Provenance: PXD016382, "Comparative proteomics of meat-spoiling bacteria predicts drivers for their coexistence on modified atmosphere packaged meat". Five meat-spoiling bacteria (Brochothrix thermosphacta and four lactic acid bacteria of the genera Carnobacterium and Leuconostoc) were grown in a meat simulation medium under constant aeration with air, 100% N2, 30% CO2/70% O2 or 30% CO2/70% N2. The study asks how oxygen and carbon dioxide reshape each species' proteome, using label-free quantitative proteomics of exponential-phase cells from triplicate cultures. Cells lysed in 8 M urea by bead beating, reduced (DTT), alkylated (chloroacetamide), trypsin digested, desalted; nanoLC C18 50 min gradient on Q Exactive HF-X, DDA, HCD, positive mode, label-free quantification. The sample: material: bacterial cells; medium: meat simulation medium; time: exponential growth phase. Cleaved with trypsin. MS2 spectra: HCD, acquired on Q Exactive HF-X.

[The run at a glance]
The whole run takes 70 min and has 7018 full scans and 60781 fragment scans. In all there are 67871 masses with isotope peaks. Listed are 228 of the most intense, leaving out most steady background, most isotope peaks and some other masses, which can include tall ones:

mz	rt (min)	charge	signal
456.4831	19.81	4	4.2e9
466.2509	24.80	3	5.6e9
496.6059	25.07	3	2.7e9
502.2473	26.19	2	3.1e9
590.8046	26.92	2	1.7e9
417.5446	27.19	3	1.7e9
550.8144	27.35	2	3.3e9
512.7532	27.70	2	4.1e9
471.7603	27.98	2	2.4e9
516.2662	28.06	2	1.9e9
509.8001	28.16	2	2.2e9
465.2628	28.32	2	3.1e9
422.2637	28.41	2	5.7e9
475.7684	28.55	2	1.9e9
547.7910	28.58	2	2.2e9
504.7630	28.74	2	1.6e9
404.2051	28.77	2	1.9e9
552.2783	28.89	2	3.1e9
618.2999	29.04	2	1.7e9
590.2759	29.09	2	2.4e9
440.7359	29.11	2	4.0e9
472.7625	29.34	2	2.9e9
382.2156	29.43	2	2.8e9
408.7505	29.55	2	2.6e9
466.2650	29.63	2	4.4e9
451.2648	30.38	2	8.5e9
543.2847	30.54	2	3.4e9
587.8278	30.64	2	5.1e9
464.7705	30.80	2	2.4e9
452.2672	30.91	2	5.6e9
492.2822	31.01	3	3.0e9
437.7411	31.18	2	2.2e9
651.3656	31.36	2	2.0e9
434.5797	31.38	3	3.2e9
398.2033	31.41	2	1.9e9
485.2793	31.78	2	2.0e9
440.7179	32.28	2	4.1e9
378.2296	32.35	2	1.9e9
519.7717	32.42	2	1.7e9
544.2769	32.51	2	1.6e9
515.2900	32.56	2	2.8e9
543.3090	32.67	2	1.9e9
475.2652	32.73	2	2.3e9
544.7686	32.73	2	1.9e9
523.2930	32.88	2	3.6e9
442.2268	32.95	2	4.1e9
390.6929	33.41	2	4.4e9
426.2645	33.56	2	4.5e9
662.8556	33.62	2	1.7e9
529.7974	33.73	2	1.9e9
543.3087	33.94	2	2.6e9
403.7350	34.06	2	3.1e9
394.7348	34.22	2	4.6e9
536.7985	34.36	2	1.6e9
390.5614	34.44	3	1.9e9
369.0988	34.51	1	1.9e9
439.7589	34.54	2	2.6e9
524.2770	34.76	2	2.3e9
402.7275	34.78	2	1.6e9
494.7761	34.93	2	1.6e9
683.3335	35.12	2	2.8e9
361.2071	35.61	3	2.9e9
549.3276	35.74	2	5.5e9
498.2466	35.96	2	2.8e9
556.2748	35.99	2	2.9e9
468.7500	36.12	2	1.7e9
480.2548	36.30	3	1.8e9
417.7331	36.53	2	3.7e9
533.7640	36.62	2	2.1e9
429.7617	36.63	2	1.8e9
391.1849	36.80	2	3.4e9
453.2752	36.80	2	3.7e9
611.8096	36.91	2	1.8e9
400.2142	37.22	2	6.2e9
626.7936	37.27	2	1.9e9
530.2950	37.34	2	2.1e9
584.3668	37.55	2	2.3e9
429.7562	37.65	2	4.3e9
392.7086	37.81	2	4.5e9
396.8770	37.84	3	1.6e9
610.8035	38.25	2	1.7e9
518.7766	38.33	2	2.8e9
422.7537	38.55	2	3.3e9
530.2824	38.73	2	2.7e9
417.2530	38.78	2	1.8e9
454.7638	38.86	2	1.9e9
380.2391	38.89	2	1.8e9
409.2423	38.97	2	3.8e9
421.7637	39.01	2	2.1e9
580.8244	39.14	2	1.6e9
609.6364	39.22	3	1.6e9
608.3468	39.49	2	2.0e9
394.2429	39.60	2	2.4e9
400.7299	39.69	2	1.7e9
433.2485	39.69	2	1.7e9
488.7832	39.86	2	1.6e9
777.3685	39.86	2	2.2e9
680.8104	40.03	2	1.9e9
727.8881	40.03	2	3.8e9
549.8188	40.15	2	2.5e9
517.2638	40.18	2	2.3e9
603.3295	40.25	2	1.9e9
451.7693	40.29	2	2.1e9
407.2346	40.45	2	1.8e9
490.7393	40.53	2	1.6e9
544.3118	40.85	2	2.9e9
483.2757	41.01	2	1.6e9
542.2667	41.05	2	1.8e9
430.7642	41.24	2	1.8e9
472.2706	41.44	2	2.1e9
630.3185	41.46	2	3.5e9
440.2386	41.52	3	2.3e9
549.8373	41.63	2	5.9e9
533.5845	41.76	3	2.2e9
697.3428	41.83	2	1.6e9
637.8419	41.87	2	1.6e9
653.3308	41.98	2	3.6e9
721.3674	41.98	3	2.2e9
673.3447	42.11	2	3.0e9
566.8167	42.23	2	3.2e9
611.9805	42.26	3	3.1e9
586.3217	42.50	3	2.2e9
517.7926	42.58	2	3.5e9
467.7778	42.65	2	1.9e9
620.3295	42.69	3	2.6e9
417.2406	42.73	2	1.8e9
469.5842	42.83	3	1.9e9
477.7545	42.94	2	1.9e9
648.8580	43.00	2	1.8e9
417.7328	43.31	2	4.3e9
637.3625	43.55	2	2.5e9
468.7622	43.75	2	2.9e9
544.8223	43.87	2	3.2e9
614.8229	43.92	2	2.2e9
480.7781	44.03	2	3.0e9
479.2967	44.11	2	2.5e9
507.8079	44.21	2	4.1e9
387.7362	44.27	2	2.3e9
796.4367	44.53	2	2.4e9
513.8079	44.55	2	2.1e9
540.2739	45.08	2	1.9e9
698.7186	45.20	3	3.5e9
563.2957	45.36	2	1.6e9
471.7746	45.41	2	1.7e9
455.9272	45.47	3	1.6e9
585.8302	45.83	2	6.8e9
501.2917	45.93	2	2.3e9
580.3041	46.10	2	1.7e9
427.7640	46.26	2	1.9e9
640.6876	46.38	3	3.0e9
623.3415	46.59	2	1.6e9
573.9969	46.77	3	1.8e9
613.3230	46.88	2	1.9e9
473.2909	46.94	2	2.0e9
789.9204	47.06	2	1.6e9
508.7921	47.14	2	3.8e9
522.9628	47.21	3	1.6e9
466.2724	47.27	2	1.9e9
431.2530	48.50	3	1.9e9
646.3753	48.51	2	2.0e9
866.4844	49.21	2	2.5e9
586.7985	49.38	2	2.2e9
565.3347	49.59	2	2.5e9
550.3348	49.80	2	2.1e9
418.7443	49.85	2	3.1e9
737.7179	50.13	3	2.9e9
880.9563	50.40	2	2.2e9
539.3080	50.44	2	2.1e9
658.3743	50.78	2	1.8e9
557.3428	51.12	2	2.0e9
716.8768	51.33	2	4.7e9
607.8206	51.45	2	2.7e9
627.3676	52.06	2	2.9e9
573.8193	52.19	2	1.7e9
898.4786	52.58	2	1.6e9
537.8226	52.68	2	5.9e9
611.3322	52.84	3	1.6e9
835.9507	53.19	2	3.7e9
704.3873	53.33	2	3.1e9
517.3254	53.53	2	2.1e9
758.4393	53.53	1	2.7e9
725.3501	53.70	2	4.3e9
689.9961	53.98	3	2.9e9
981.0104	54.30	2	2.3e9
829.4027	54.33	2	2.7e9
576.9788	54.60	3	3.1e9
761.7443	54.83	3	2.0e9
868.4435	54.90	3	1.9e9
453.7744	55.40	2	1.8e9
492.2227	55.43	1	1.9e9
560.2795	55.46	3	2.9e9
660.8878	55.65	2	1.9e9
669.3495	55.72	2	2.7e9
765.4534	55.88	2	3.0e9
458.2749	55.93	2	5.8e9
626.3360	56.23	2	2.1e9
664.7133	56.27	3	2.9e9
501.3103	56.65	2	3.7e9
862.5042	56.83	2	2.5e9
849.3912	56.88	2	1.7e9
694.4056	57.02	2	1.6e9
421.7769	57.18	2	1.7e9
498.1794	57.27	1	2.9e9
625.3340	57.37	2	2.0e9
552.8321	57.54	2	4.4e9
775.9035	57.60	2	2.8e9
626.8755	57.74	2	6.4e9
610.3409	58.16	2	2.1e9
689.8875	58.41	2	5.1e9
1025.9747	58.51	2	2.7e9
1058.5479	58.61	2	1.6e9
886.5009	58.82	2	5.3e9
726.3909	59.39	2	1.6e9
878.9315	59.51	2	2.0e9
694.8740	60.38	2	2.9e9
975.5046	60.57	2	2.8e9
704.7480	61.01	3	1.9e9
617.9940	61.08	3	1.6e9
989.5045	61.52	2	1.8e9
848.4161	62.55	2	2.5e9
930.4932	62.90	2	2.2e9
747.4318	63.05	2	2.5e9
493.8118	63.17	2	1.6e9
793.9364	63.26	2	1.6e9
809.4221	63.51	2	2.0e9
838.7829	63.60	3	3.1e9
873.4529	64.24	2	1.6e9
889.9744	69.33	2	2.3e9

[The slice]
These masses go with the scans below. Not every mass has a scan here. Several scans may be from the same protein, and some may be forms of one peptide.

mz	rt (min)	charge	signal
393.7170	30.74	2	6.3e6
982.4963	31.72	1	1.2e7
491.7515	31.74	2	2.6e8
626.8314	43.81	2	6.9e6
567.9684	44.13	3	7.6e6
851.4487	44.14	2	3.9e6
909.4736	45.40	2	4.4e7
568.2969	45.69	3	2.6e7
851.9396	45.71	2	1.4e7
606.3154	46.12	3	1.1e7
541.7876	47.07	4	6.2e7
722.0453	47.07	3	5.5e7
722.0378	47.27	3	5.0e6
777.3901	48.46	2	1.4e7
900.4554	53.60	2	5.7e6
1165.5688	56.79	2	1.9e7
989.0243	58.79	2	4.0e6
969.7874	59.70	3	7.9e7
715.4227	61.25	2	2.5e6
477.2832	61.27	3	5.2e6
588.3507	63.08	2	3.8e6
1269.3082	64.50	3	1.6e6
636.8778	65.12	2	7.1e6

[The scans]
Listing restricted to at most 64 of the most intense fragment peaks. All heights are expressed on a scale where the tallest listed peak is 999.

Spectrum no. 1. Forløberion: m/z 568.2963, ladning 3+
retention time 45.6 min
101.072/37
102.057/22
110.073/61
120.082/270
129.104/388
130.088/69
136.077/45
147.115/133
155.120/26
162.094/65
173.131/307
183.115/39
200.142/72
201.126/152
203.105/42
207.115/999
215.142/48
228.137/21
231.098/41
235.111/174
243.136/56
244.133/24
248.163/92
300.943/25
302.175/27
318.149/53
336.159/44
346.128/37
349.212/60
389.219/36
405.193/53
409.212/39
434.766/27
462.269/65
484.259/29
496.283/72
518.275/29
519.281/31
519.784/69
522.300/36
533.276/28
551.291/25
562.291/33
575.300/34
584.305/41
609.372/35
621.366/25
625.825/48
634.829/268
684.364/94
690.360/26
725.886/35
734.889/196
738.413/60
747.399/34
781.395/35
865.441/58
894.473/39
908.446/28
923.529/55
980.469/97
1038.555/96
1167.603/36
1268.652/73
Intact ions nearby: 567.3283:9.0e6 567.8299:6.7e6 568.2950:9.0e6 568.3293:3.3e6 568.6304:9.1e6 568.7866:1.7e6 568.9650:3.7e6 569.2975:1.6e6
Best candidate: SFTVTEN[Deamidated]GKEIFTTK (prob. 99%)
From: Sucrose phosphorylase (C122C_0456, A0ABM9V2F9)
Fragment ions: a2 at 207.115 | y1-H2O at 129.104 | TV-CO internal at 173.131 | Imm-F at 120.082 | y11²⁺ at 634.829 | y13²⁺ at 734.889 | b2 at 235.111 | TV internal at 201.126 | y1 at 147.115 | y9 at 1038.555 | y12²⁺ at 684.364 | y2 at 248.163 | y11 at 1268.652 | y4 at 496.283 | y1-NH3 at 130.088 | y9²⁺ at 519.784 | y8²⁺ at 462.269 | y6 at 738.413 | y3 at 349.212 | EI internal at 243.136 | y8 at 923.529 | b3-H2O at 318.149 | y11-H2O²⁺ at 625.825 | EI-CO internal at 215.142 | b3 at 336.159 | TT internal at 203.105 | y10²⁺ at 584.305 | TE internal at 231.098 | TV-H2O internal at 183.115 | TEN[Deamidated] internal at 346.128 | y10 at 1167.603 | y13-H2O²⁺ at 725.886 | y5 at 609.372 | y10-H2O²⁺ at 575.300 | parent-H2O³⁺ at 562.291 | TVT internal at 302.175 | Imm-E at 102.057

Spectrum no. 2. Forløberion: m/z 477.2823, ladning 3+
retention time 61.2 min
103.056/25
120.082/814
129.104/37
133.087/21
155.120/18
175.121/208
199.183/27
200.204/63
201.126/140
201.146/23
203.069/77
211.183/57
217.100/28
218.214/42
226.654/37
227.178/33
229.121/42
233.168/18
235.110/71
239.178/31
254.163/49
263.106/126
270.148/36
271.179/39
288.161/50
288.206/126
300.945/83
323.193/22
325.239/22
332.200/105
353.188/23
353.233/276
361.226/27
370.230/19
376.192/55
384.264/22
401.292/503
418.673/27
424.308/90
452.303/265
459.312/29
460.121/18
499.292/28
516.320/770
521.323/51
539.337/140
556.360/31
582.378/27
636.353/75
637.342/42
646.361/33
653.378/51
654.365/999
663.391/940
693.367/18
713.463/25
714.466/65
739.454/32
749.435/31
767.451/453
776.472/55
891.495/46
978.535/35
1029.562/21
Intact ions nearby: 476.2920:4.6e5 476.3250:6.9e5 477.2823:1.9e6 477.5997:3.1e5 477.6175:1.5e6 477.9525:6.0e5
Best candidate: RPVVSN[Deamidated]LFDLLR (prob. 99%)
From: Sucrose phosphorylase (C122C_0456, A0ABM9V2F9)
Fragment ions: b6 at 654.365 | y5 at 663.391 | Imm-F at 120.082 | y4 at 516.320 | y3 at 401.292 | b7 at 767.451 | b3 at 353.233 | b4 at 452.303 | y1 at 175.121 | N[Deamidated]L-CO internal at 201.126 | b5 at 539.337 | y2 at 288.206 | FD internal at 263.106 | y5²⁺ at 332.200 | a4 at 424.308 | SN[Deamidated] internal at 203.069 | b6-H2O at 636.353 | FD-CO internal at 235.110 | N[Deamidated]LF internal at 376.192 | y6 at 776.472 | b5-H2O at 521.323 | b2 at 254.163 | b6-NH3 at 637.342 | N[Deamidated]L internal at 229.121 | y2-NH3 at 271.179 | b4²⁺ at 226.654 | y8 at 978.535 | LL internal at 227.178 | y5-NH3 at 646.361 | a7 at 739.454 | b7-H2O at 749.435 | y4-NH3 at 499.292 | LL-CO internal at 199.183 | y3-NH3 at 384.264 | a3 at 325.239 | y5-H2O²⁺ at 323.193

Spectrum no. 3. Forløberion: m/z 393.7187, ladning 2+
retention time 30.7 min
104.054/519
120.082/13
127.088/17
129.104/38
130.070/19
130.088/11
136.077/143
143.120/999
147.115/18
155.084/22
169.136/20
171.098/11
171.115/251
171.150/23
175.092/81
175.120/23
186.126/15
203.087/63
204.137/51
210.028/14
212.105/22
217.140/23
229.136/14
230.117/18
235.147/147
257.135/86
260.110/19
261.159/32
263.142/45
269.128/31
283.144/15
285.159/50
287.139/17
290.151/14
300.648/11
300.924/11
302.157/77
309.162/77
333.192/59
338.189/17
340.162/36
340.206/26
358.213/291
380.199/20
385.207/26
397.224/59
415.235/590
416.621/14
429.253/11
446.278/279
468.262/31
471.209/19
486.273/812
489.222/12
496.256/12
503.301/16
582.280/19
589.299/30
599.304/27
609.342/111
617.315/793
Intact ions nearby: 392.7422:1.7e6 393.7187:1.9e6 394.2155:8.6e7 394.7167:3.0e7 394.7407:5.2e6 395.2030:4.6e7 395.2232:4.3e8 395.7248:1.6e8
Best candidate: no reliable match

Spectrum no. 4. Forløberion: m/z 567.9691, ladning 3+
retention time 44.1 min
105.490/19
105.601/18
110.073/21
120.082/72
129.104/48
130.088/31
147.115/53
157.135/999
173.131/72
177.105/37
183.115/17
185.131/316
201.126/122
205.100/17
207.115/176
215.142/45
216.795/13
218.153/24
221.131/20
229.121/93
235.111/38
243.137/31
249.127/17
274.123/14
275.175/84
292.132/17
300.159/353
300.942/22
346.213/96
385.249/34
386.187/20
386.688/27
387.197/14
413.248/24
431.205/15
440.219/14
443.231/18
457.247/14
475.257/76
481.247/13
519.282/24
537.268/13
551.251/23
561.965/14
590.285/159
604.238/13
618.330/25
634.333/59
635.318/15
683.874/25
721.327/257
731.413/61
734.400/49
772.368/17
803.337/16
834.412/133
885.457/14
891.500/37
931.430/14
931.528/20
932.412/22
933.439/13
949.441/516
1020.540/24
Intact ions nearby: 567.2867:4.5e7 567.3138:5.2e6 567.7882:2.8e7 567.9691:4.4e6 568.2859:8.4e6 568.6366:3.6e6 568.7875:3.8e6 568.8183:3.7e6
Relative to scan 1, the neutral mass is about 0.98 Da lighter. Recurring here: that scan's b2 and y1. Moved by the same mass, divided by the ion's charge: that scan's y11²⁺ to 634.333, y12²⁺ to 683.874, y13²⁺ to 734.400.
Best candidate: SFTVTENGKEIFTTK (prob. 90%)
From: Sucrose phosphorylase (C122C_0456, A0ABM9V2F9)
Fragment ions: a2 at 207.115 | Imm-F at 120.082 | y11²⁺ at 634.333 | y1 at 147.115 | y13²⁺ at 734.400 | y1-H2O at 129.104 | b2 at 235.111 | y1-NH3 at 130.088 | y12²⁺ at 683.874 | y9-NH3 at 1020.540 | parent-H2O³⁺ at 561.965
Likely co-fragmented peptide: AIDLMDEAGAK [z=2] - b2 at 185.131 | y2 at 218.153 | y3 at 275.175 | b3 at 300.159 | y4 at 346.213 | b4 at 413.248 | y5 at 475.257 | y6 at 590.285 | y7 at 721.327 | y8 at 834.412 | y9 at 949.441

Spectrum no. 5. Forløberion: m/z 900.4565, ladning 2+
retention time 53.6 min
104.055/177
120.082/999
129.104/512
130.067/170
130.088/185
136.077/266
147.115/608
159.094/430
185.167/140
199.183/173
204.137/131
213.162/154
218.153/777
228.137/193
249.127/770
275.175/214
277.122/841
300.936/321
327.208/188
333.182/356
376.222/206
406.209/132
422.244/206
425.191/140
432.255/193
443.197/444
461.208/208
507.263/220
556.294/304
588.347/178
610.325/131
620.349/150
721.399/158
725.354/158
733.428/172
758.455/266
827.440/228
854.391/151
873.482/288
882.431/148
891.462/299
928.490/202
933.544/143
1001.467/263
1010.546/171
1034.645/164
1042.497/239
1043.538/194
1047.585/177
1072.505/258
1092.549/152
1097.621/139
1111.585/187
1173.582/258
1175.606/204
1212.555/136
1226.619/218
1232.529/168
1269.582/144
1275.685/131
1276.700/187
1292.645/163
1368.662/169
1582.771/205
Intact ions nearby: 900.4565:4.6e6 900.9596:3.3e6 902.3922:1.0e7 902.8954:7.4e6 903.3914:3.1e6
Best candidate: [Gln->pyro-Glu]-QFTTLDTHDGIGVVDAK (prob. 99%)
From: Sucrose phosphorylase (C122C_0456, A0ABM9V2F9)
Fragment ions: Imm-F at 120.082 | y2 at 218.153 | y1 at 147.115 | y1-H2O at 129.104 | b4-H2O at 443.197 | y3 at 333.182 | y11²⁺ at 556.294 | parent-H2O²⁺ at 891.462 | y9 at 873.482 | y8 at 758.455 | y12 at 1226.619 | b4 at 461.208 | b15 at 1582.771 | y4 at 432.255 | GIG internal at 228.137 | GIGV internal at 327.208 | y11 at 1111.585 | y1-NH3 at 130.088 | y6 at 588.347 | y10 at 1010.546 | b13 at 1368.662 | b14-H2O²⁺ at 725.354 | b12 at 1269.582 | b11 at 1212.555
Likely co-fragmented peptide: MMDFTNQTVLITGSSR [z=2] - y4 at 406.209 | y6 at 620.349 | y7 at 733.428 | y9 at 933.544 | y12 at 1276.700

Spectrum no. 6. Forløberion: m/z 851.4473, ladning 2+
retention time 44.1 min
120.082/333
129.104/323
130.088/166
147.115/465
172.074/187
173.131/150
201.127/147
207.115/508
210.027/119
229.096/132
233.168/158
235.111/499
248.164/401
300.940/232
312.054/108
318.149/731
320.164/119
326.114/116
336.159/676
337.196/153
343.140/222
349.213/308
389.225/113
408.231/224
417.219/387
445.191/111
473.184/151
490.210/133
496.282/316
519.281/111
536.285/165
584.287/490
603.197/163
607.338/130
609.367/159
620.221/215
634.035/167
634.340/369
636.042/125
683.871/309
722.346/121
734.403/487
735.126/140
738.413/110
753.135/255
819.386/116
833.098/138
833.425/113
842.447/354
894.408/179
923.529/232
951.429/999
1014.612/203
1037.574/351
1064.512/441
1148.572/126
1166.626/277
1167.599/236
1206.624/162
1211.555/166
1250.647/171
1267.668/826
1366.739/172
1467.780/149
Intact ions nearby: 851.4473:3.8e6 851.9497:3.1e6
The same neutral mass as scan 4, at another charge and at about the same time. Shared peaks include scan 4's b2, y1, y11²⁺, y12²⁺ and y13²⁺.
Best candidate: SFTVTENGKEIFTTK (prob. 99%)
From: Sucrose phosphorylase (C122C_0456, A0ABM9V2F9)
Fragment ions: y11 at 1267.668 | b3-H2O at 318.149 | b3 at 336.159 | a2 at 207.115 | b2 at 235.111 | y13²⁺ at 734.403 | y1 at 147.115 | y2 at 248.164 | b4-H2O at 417.219 | y11²⁺ at 634.340 | parent-H2O²⁺ at 842.447 | y9 at 1037.574 | Imm-F at 120.082 | y1-H2O at 129.104 | y4 at 496.282 | y12²⁺ at 683.871 | y3 at 349.213 | y10 at 1166.626 | y8 at 923.529 | NG internal at 172.074 | y12 at 1366.739 | y11-NH3 at 1250.647 | y1-NH3 at 130.088 | b11 at 1206.624 | y5 at 609.367 | TV-CO internal at 173.131 | y13 at 1467.780 | TV internal at 201.127 | y6 at 738.413

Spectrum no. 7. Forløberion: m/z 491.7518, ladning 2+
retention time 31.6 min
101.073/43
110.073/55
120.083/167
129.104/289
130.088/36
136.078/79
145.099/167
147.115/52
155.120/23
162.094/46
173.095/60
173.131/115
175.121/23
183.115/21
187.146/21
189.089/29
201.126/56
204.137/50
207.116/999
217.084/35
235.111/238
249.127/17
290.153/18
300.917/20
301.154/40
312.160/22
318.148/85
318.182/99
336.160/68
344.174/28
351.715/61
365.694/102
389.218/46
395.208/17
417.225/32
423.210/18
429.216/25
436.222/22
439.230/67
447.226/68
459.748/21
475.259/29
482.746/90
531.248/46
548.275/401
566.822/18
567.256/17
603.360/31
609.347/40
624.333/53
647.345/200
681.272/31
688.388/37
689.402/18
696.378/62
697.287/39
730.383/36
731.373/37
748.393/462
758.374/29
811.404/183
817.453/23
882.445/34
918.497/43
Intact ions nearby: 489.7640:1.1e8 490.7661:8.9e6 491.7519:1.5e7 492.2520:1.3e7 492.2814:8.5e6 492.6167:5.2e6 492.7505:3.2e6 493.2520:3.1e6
Against scan 6, the neutral mass is about 719.39 Da lighter. Recurring here: scan 6's b2, b3 and y1. Moved by the same mass: scan 6's y8 to 204.137 (y2 here), y9 to 318.182 (y3 here), y10 to 447.226 (y4 here), y11 to 548.275 (y5 here), y12 to 647.345 (y6 here).
Best candidate: SFTVTENGK (prob. 99%)
From: Sucrose phosphorylase (C122C_0456, A0ABM9V2F9)
Fragment ions: a2 at 207.116 | y7 at 748.393 | y5 at 548.275 | y1-H2O at 129.104 | b2 at 235.111 | y6 at 647.345 | Imm-F at 120.083 | TV-CO internal at 173.131 | y7-H2O²⁺ at 365.694 | y3 at 318.182 | parent-H2O²⁺ at 482.746 | b3-H2O at 318.148 | y4 at 447.226 | b3 at 336.160 | y8-H2O²⁺ at 439.230 | TV internal at 201.126 | y1 at 147.115 | y2 at 204.137 | y5-NH3 at 531.248 | y3-NH3 at 301.154 | y7-NH3 at 731.373 | y1-NH3 at 130.088 | y7-H2O at 730.383 | y4-H2O at 429.216 | TV-H2O internal at 183.115 | FT internal at 249.127

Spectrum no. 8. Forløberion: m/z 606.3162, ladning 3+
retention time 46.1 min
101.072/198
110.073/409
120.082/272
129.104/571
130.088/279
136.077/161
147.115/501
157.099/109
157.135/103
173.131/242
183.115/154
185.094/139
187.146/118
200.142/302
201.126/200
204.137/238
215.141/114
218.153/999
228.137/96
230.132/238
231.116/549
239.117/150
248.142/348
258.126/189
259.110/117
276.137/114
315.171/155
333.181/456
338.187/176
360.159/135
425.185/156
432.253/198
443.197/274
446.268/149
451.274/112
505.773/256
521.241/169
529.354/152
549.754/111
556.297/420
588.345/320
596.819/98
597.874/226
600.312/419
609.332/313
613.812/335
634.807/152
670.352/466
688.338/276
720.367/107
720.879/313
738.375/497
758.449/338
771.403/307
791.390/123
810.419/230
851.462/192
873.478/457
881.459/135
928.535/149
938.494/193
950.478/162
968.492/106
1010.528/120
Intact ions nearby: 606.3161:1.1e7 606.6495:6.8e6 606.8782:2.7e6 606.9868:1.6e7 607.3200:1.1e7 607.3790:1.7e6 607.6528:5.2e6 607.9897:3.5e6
Relative to scan 5, this peptide measures about 17.03 Da heavier. The peaks in common include scan 5's y1, y2, y3, y4, y6, y8, y9 and y11²⁺.
Best candidate: QFTTLDTHDGIGVVDAK (prob. 99%)
From: Sucrose phosphorylase (C122C_0456, A0ABM9V2F9)
Fragment ions: y2 at 218.153 | y1-H2O at 129.104 | y1 at 147.115 | y13²⁺ at 670.352 | y9 at 873.478 | y3 at 333.181 | y11²⁺ at 556.297 | parent-H2O³⁺ at 600.312 | Imm-H at 110.073 | a2 at 248.142 | y8 at 758.449 | y12²⁺ at 613.812 | y6 at 588.345 | y14²⁺ at 720.879 | y15²⁺ at 771.403 | y2-H2O at 200.142 | y1-NH3 at 130.088 | b6-H2O at 688.338 | Imm-F at 120.082 | y10²⁺ at 505.773 | y2-NH3 at 201.126 | a1 at 101.072 | y4 at 432.253 | b2-H2O at 258.126 | b9-H2O²⁺ at 521.241 | y3-H2O at 315.171 | b12-H2O²⁺ at 634.807 | TH internal at 239.117 | b3-NH3 at 360.159 | b15-H2O²⁺ at 791.390 | TL-CO internal at 187.146 | b2-NH3 at 259.110 | b2 at 276.137 | TL internal at 215.141 | b10-H2O²⁺ at 549.754 | GV internal at 157.099 | GIG internal at 228.137
Likely co-fragmented peptide: LSHISTGGGASLEYLEGK [z=3] - y2 at 204.137 | b3 at 338.187 | y4 at 446.268 | b4 at 451.274 | y5 at 609.332 | y6 at 738.375 | b9 at 810.419 | y7 at 851.462 | b10 at 881.459 | y8 at 938.494 | b11 at 968.492

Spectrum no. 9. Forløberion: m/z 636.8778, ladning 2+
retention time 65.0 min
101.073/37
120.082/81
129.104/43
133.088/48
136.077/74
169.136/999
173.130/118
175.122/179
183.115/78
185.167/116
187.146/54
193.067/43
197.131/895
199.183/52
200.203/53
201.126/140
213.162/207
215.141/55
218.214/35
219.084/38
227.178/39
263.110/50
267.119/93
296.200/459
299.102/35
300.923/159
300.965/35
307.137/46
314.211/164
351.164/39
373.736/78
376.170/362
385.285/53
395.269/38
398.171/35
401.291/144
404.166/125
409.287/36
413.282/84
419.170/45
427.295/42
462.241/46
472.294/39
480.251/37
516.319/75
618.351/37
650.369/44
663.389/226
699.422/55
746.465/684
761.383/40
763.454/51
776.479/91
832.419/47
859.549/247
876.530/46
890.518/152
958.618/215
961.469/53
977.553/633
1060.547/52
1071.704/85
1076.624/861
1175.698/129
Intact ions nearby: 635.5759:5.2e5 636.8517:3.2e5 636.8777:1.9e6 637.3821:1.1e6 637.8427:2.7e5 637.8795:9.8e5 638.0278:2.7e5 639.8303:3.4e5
Relative to scan 2, the neutral mass is about 157.08 Da lighter. Recurring here: that scan's y1, y3, y4, y5 and y6.
Best candidate: PVVSNLFDLLR (prob. 99%)
From: Sucrose phosphorylase (C122C_0456, A0ABM9V2F9)
Fragment ions: a2 at 169.136 | b2 at 197.131 | y9 at 1076.624 | y8 at 977.553 | b3 at 296.200 | y5 at 663.389 | y1 at 175.122 | y7 at 890.518 | y3 at 401.291 | y10 at 1175.698 | y6 at 776.479 | Imm-F at 120.082 | y4 at 516.319 | LL-CO internal at 199.183 | SNLF internal at 462.241 | LL internal at 227.178 | b5-NH3 at 480.251

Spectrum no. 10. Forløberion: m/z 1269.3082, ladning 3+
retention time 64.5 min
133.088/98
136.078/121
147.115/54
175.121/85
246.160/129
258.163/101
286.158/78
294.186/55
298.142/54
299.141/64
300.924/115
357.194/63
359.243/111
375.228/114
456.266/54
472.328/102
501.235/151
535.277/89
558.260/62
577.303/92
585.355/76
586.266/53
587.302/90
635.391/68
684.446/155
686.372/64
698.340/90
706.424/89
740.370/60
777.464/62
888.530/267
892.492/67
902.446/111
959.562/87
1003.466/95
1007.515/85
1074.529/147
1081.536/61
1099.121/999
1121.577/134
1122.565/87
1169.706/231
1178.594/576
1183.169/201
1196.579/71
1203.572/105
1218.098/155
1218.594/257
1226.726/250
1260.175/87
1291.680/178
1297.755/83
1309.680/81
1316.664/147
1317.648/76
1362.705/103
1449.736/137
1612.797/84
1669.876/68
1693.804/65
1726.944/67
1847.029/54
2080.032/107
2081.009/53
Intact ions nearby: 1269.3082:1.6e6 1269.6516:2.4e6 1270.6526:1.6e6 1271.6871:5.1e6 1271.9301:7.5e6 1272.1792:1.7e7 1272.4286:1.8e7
Best candidate: IFSSAAYNNLDIYQINTTYYSALGNDDAAYLLAR isolated at M+1 (prob. 90%)
From: Sucrose phosphorylase (C122C_0456, A0ABM9V2F9)
Fragment ions: y11 at 1178.594 | y12 at 1291.680 | y14 at 1449.736 | y10 at 1121.577 | y2 at 246.160 | Imm-Y at 136.078 | y3 at 359.243 | y13 at 1362.705 | y4 at 472.328 | b6 at 577.303 | y6 at 706.424 | y1 at 175.121 | y9 at 1007.515 | y15 at 1612.797 | b11 at 1196.579 | y5 at 635.391 | y8 at 892.492 | y7 at 777.464 | b10 at 1081.536 | b7 at 740.370

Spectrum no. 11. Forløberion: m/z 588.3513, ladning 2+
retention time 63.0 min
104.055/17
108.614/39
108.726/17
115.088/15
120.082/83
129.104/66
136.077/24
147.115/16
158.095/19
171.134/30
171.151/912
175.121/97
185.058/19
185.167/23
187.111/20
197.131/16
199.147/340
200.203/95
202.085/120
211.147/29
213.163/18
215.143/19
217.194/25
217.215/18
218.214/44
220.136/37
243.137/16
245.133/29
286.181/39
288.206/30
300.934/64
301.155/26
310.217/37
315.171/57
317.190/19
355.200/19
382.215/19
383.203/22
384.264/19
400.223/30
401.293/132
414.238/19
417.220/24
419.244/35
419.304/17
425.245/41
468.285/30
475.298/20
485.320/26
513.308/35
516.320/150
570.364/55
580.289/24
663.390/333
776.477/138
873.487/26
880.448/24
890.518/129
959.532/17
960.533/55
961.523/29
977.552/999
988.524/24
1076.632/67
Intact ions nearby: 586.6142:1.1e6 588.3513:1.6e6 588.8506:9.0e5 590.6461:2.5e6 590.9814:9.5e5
Against scan 9, the neutral mass is about 97.05 Da lighter. Shared peaks include that scan's y1, y3, y4, y5, y6, y7, y8 and y9. Moved by the same mass: that scan's b3 to 199.147 (b2 here).
Best candidate: VVSNLFDLLR (prob. 99%)
From: Sucrose phosphorylase (C122C_0456, A0ABM9V2F9)
Fragment ions: y8 at 977.552 | a2 at 171.151 | b2 at 199.147 | y5 at 663.390 | y4 at 516.320 | y6 at 776.477 | y3 at 401.293 | y7 at 890.518 | SN internal at 202.085 | y1 at 175.121 | Imm-F at 120.082 | y9 at 1076.632 | SNL internal at 315.171 | y8-NH3 at 960.533 | b3 at 286.181 | b5 at 513.308 | b4 at 400.223 | y2 at 288.206 | y7-NH3 at 873.487 | VSN internal at 301.155 | VS internal at 187.111 | VSNL internal at 414.238 | y1-NH3 at 158.095 | b4-H2O at 382.215 | y3-NH3 at 384.264 | y8-H2O at 959.532

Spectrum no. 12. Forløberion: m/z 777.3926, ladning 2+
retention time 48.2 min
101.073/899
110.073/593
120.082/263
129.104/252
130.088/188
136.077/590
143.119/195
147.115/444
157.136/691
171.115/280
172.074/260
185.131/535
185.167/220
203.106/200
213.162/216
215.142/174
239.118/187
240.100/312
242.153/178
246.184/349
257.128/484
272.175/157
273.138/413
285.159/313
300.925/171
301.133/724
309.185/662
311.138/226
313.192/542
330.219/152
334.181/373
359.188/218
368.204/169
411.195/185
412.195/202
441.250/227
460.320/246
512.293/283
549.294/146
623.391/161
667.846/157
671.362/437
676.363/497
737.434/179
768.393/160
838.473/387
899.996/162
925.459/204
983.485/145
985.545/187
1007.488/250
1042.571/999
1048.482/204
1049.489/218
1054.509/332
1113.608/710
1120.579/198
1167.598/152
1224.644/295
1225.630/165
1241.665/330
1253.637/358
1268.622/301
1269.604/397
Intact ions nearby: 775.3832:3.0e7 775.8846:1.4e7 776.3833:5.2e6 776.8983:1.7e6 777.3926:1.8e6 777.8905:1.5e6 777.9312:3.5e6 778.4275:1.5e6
Best candidate: HYYDLAEIAETTK (prob. 90%)
From: Sucrose phosphorylase (C122C_0456, A0ABM9V2F9)
Fragment ions: b2 at 301.133 | Imm-H at 110.073 | Imm-Y at 136.077 | y1 at 147.115 | a2 at 273.138 | y11 at 1253.637 | y1-H2O at 129.104 | y1-NH3 at 130.088 | y5 at 549.294

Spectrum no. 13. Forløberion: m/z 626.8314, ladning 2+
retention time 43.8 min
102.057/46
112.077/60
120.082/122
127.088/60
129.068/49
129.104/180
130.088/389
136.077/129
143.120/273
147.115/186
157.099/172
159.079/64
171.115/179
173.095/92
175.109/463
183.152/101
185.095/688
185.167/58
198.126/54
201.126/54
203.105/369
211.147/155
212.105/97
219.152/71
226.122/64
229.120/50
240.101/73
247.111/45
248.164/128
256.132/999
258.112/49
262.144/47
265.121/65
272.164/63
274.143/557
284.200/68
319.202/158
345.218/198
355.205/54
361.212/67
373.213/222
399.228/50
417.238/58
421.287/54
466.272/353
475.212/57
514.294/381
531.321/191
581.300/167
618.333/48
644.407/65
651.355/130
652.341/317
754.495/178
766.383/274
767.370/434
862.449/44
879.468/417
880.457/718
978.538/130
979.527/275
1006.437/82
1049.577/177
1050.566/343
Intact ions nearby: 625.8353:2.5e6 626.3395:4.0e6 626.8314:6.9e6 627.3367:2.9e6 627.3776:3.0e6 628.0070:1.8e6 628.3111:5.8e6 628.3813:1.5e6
Best candidate: TTAVLDAN[Deamidated]FATK (prob. 99%)
From: Sucrose phosphorylase (C122C_0456, A0ABM9V2F9)
Fragment ions: b3-H2O at 256.132 | y8 at 880.457 | b2-H2O at 185.095 | b3 at 274.143 | a2 at 175.109 | y7 at 767.370 | y1-NH3 at 130.088 | b2 at 203.105 | y4 at 466.272 | y10 at 1050.566 | y6 at 652.341 | y9 at 979.527 | AV-CO internal at 143.120 | b4 at 373.213 | a4 at 345.218 | y1 at 147.115 | y1-H2O at 129.104 | AV internal at 171.115 | y5 at 581.300 | y3 at 319.202 | y2 at 248.164 | Imm-F at 120.082 | TA internal at 173.095 | AVL internal at 284.200 | TAV internal at 272.164 | b4-H2O at 355.205 | LD-CO internal at 201.126 | LD internal at 229.120 | AVLD internal at 399.228 | y8-H2O at 862.449

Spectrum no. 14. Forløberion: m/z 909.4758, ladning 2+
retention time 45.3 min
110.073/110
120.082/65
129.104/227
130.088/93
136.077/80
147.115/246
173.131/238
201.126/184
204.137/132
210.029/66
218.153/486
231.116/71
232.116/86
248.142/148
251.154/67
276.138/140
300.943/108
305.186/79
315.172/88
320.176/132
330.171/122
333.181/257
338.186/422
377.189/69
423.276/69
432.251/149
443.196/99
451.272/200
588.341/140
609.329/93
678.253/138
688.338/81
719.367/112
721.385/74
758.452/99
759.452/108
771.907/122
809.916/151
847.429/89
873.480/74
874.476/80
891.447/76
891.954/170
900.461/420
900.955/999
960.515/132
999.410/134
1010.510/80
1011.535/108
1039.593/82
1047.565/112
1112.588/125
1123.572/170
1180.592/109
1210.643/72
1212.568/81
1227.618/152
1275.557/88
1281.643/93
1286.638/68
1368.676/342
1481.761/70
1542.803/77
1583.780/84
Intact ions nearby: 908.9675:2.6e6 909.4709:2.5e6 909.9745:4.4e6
Best candidate: QFTTLDTHDGIGVVDAK isolated at M+1 (prob. 99%)
From: Sucrose phosphorylase (C122C_0456, A0ABM9V2F9)
Fragment ions: parent-NH3²⁺+i at 900.955 | y2 at 218.153 | parent-NH3²⁺ at 900.461 | y3 at 333.181 | y1 at 147.115 | y1-H2O at 129.104 | y2-NH3 at 201.126 | y4 at 432.251 | a2 at 248.142 | y6 at 588.341 | b2 at 276.138 | TLD internal at 330.171 | Imm-H at 110.073 | y8+i at 759.452 | y8 at 758.452 | y1-NH3 at 130.088 | y3-H2O at 315.172 | b11-NH3 at 1212.568 | b6-H2O at 688.338 | y9+i at 874.476 | y9 at 873.480 | b3 at 377.189 | Imm-F at 120.082

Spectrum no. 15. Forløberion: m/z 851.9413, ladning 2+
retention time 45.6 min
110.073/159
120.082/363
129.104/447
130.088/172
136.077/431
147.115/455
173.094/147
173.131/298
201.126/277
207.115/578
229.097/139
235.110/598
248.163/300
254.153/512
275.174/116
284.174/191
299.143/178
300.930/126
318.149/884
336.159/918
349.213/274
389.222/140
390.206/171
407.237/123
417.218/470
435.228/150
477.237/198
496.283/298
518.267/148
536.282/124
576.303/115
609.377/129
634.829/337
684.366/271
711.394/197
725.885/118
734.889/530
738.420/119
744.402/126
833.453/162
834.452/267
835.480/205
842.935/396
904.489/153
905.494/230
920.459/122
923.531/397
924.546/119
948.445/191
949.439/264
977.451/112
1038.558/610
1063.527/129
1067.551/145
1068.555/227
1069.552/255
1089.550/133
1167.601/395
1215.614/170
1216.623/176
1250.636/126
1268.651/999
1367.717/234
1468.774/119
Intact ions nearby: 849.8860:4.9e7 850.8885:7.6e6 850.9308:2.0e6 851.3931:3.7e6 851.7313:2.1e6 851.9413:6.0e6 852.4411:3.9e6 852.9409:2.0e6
The same neutral mass as scan 1, at another charge and at about the same time. Shared peaks include scan 1's y4, y8, y9, y10, y11, y11²⁺, y12²⁺ and y13²⁺.
Best candidate: SFTVTEN[Deamidated]GKEIFTTK (prob. 99%)
From: Sucrose phosphorylase (C122C_0456, A0ABM9V2F9)
Fragment ions: y11 at 1268.651 | b3 at 336.159 | b3-H2O at 318.149 | y9 at 1038.558 | b2 at 235.110 | a2 at 207.115 | y13²⁺ at 734.889 | b4-H2O at 417.218 | y1 at 147.115 | y1-H2O at 129.104 | y8 at 923.531 | parent-H2O²⁺ at 842.935 | y10 at 1167.601 | Imm-F at 120.082 | y11²⁺ at 634.829 | y2 at 248.163 | TV-CO internal at 173.131 | y4 at 496.283 | TV internal at 201.126 | y3 at 349.213 | y12²⁺ at 684.366 | y12 at 1367.717 | b9-NH3 at 948.445 | y1-NH3 at 130.088 | EIF internal at 390.206 | b4 at 435.228 | b5-H2O at 518.267 | y11-H2O at 1250.636 | b5 at 536.282 | a4 at 407.237 | y13 at 1468.774 | y13-H2O²⁺ at 725.885

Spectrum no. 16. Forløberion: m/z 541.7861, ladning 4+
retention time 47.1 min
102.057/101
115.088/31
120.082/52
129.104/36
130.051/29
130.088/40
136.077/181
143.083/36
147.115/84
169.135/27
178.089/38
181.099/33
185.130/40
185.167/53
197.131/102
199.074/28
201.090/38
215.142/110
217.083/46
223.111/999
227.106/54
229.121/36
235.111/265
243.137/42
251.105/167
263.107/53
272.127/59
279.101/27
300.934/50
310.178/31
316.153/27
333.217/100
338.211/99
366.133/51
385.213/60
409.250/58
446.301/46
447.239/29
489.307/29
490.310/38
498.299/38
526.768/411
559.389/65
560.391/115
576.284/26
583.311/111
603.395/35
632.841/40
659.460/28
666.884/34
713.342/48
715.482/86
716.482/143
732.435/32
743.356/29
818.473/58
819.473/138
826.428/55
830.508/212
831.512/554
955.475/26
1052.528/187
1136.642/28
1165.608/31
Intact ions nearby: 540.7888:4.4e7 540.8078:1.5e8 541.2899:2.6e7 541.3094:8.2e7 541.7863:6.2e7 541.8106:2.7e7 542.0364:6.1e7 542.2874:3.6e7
Best candidate: EILAAEGSEVLPEIHEHYK (prob. 99%)
From: Sucrose phosphorylase (C122C_0456, A0ABM9V2F9)
Fragment ions: y8²⁺ at 526.768 | y8 at 1052.528 | Imm-Y at 136.077 | y9²⁺ at 583.311 | a2 at 215.142 | a1 at 102.057 | b3-H2O at 338.211 | y1 at 147.115 | LAAE internal at 385.213 | AAE internal at 272.127 | b4-H2O at 409.250 | y6 at 826.428 | y5 at 713.342 | b2 at 243.137 | y10²⁺ at 632.841 | y1-NH3 at 130.088 | b5 at 498.299 | y1-H2O at 129.104 | y9 at 1165.608 | y2 at 310.178 | PEIHEH internal at 743.356 | y3 at 447.239 | SEV internal at 316.153 | y4 at 576.284 | y7 at 955.475
Likely co-fragmented peptide: SYDGVLISVK [z=2] - b2 at 251.105 | y3 at 333.217 | b3 at 366.133 | y4 at 446.301 | y5 at 559.389 | y7 at 715.482 | y8 at 830.508

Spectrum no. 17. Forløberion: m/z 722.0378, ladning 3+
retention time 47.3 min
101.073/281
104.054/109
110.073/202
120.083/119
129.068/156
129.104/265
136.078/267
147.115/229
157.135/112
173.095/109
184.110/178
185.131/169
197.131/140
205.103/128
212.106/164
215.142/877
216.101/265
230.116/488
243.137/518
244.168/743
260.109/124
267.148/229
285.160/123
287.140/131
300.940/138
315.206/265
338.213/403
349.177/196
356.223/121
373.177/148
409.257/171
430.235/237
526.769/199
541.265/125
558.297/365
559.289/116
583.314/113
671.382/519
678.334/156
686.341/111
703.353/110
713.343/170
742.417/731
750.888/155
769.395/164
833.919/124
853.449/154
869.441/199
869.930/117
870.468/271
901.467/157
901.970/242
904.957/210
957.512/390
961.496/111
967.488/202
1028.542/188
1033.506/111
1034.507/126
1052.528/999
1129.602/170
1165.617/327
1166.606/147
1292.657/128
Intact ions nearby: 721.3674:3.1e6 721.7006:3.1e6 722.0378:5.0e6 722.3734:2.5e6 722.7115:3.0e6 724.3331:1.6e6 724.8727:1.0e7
Same neutral mass as scan 16, in a different charge state and at about the same time. Shared peaks include that scan's b2, y1, y5, y8, y8²⁺, y9 and y9²⁺.
Best candidate: EILAAEGSEVLPEIHEHYK (prob. 90%)
From: Sucrose phosphorylase (C122C_0456, A0ABM9V2F9)
Fragment ions: y8 at 1052.528 | a2 at 215.142 | b2 at 243.137 | b3-H2O at 338.213 | y9 at 1165.617 | Imm-Y at 136.078 | y1-H2O at 129.104 | y1 at 147.115 | y16²⁺ at 904.957 | Imm-H at 110.073 | y8²⁺ at 526.769 | y15²⁺ at 869.441 | y5 at 713.343 | y13²⁺ at 769.395 | GSEV internal at 373.177 | y14²⁺ at 833.919 | b3 at 356.223 | y9²⁺ at 583.314 | y17²⁺ at 961.496
Likely co-fragmented peptide: AGTMTTVHAYTASQALQDAPK [z=3] - b2 at 129.068 | b3 at 230.116 | y2 at 244.168 | y3 at 315.206 | y4 at 430.235 | y5 at 558.297 | y6 at 671.382 | y7 at 742.417 | y9 at 957.512 | y11 at 1129.602 | y12 at 1292.657

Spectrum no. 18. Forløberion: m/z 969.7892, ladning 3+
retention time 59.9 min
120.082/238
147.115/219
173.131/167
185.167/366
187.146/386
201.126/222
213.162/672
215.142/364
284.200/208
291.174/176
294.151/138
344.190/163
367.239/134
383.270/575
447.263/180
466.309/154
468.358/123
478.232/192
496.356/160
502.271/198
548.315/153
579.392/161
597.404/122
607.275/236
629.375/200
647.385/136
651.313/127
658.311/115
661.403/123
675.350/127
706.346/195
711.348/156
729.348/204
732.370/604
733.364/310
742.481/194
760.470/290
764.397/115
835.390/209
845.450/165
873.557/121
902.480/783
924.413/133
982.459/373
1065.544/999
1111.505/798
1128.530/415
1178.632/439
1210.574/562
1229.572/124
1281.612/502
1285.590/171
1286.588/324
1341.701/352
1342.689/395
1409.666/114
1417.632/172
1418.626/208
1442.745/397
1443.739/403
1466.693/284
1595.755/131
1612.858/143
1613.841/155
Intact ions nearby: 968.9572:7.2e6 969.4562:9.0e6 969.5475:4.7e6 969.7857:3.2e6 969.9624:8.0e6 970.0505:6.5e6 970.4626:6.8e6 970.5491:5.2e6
Best candidate: none found

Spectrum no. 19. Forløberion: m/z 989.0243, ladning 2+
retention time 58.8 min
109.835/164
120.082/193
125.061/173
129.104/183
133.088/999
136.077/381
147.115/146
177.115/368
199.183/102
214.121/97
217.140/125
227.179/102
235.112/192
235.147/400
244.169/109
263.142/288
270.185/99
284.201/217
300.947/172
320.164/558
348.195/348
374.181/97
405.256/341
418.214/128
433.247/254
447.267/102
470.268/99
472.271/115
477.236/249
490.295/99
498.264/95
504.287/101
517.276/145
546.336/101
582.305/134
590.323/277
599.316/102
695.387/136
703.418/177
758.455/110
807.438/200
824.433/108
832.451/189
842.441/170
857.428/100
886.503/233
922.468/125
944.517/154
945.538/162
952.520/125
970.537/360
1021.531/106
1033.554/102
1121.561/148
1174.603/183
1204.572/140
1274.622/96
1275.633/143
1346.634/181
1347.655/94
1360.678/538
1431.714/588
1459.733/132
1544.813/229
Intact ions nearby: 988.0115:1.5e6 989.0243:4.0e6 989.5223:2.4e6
Best candidate: YVGLLAGENDIELLENSK (prob. 99%)
From: Sucrose phosphorylase (C122C_0456, A0ABM9V2F9)
Fragment ions: y13 at 1431.714 | b3 at 320.164 | y12 at 1360.678 | a2 at 235.147 | Imm-Y at 136.077 | y3 at 348.195 | a4 at 405.256 | b2 at 263.142 | y5 at 590.323 | b4 at 433.247 | y4 at 477.236 | GLL internal at 284.201 | y7 at 832.451 | y10 at 1174.603 | y1-H2O at 129.104 | y8 at 945.538 | y1 at 147.115 | b5 at 546.336 | VGL internal at 270.185 | LLEN internal at 470.268

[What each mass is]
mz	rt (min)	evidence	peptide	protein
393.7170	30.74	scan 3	unassigned	-
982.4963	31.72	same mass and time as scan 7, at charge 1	SFTVTENGK	Sucrose phosphorylase (A0ABM9V2F9)
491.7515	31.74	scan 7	SFTVTENGK	Sucrose phosphorylase (A0ABM9V2F9)
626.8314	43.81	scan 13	TTAVLDAN[Deamidated]FATK	Sucrose phosphorylase (A0ABM9V2F9)
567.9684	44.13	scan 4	SFTVTENGKEIFTTK	Sucrose phosphorylase (A0ABM9V2F9)
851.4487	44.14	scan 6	SFTVTENGKEIFTTK	Sucrose phosphorylase (A0ABM9V2F9)
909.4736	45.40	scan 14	QFTTLDTHDGIGVVDAK isolated at M+1	Sucrose phosphorylase (A0ABM9V2F9)
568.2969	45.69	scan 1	SFTVTEN[Deamidated]GKEIFTTK	Sucrose phosphorylase (A0ABM9V2F9)
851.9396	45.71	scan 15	SFTVTEN[Deamidated]GKEIFTTK	Sucrose phosphorylase (A0ABM9V2F9)
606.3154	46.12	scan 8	QFTTLDTHDGIGVVDAK	Sucrose phosphorylase (A0ABM9V2F9)
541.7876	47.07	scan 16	EILAAEGSEVLPEIHEHYK	Sucrose phosphorylase (A0ABM9V2F9)
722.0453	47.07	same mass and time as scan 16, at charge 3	EILAAEGSEVLPEIHEHYK	Sucrose phosphorylase (A0ABM9V2F9)
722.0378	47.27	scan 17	EILAAEGSEVLPEIHEHYK	Sucrose phosphorylase (A0ABM9V2F9)
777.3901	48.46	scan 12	HYYDLAEIAETTK	Sucrose phosphorylase (A0ABM9V2F9)
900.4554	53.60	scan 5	[Gln->pyro-Glu]-QFTTLDTHDGIGVVDAK	Sucrose phosphorylase (A0ABM9V2F9)
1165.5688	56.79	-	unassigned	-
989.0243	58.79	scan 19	YVGLLAGENDIELLENSK	Sucrose phosphorylase (A0ABM9V2F9)
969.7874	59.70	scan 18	unassigned	-
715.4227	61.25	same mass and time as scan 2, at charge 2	RPVVSN[Deamidated]LFDLLR	Sucrose phosphorylase (A0ABM9V2F9)
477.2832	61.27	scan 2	RPVVSN[Deamidated]LFDLLR	Sucrose phosphorylase (A0ABM9V2F9)
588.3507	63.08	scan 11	VVSNLFDLLR	Sucrose phosphorylase (A0ABM9V2F9)
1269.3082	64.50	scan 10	IFSSAAYNNLDIYQINTTYYSALGNDDAAYLLAR isolated at M+1	Sucrose phosphorylase (A0ABM9V2F9)
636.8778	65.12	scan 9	PVVSNLFDLLR	Sucrose phosphorylase (A0ABM9V2F9)

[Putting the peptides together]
- Scans 1, 2, 4, 5, 6, 7, 8, 9, 10, 11, 12, 13, 14, 15, 16, 17 and 19: 11 peptides of Sucrose phosphorylase (C122C_0456, A0ABM9V2F9). These scans cover residues 223-241, 285-301, 326-359, 373-390, 398-422 and 457-483 of its 483 residues.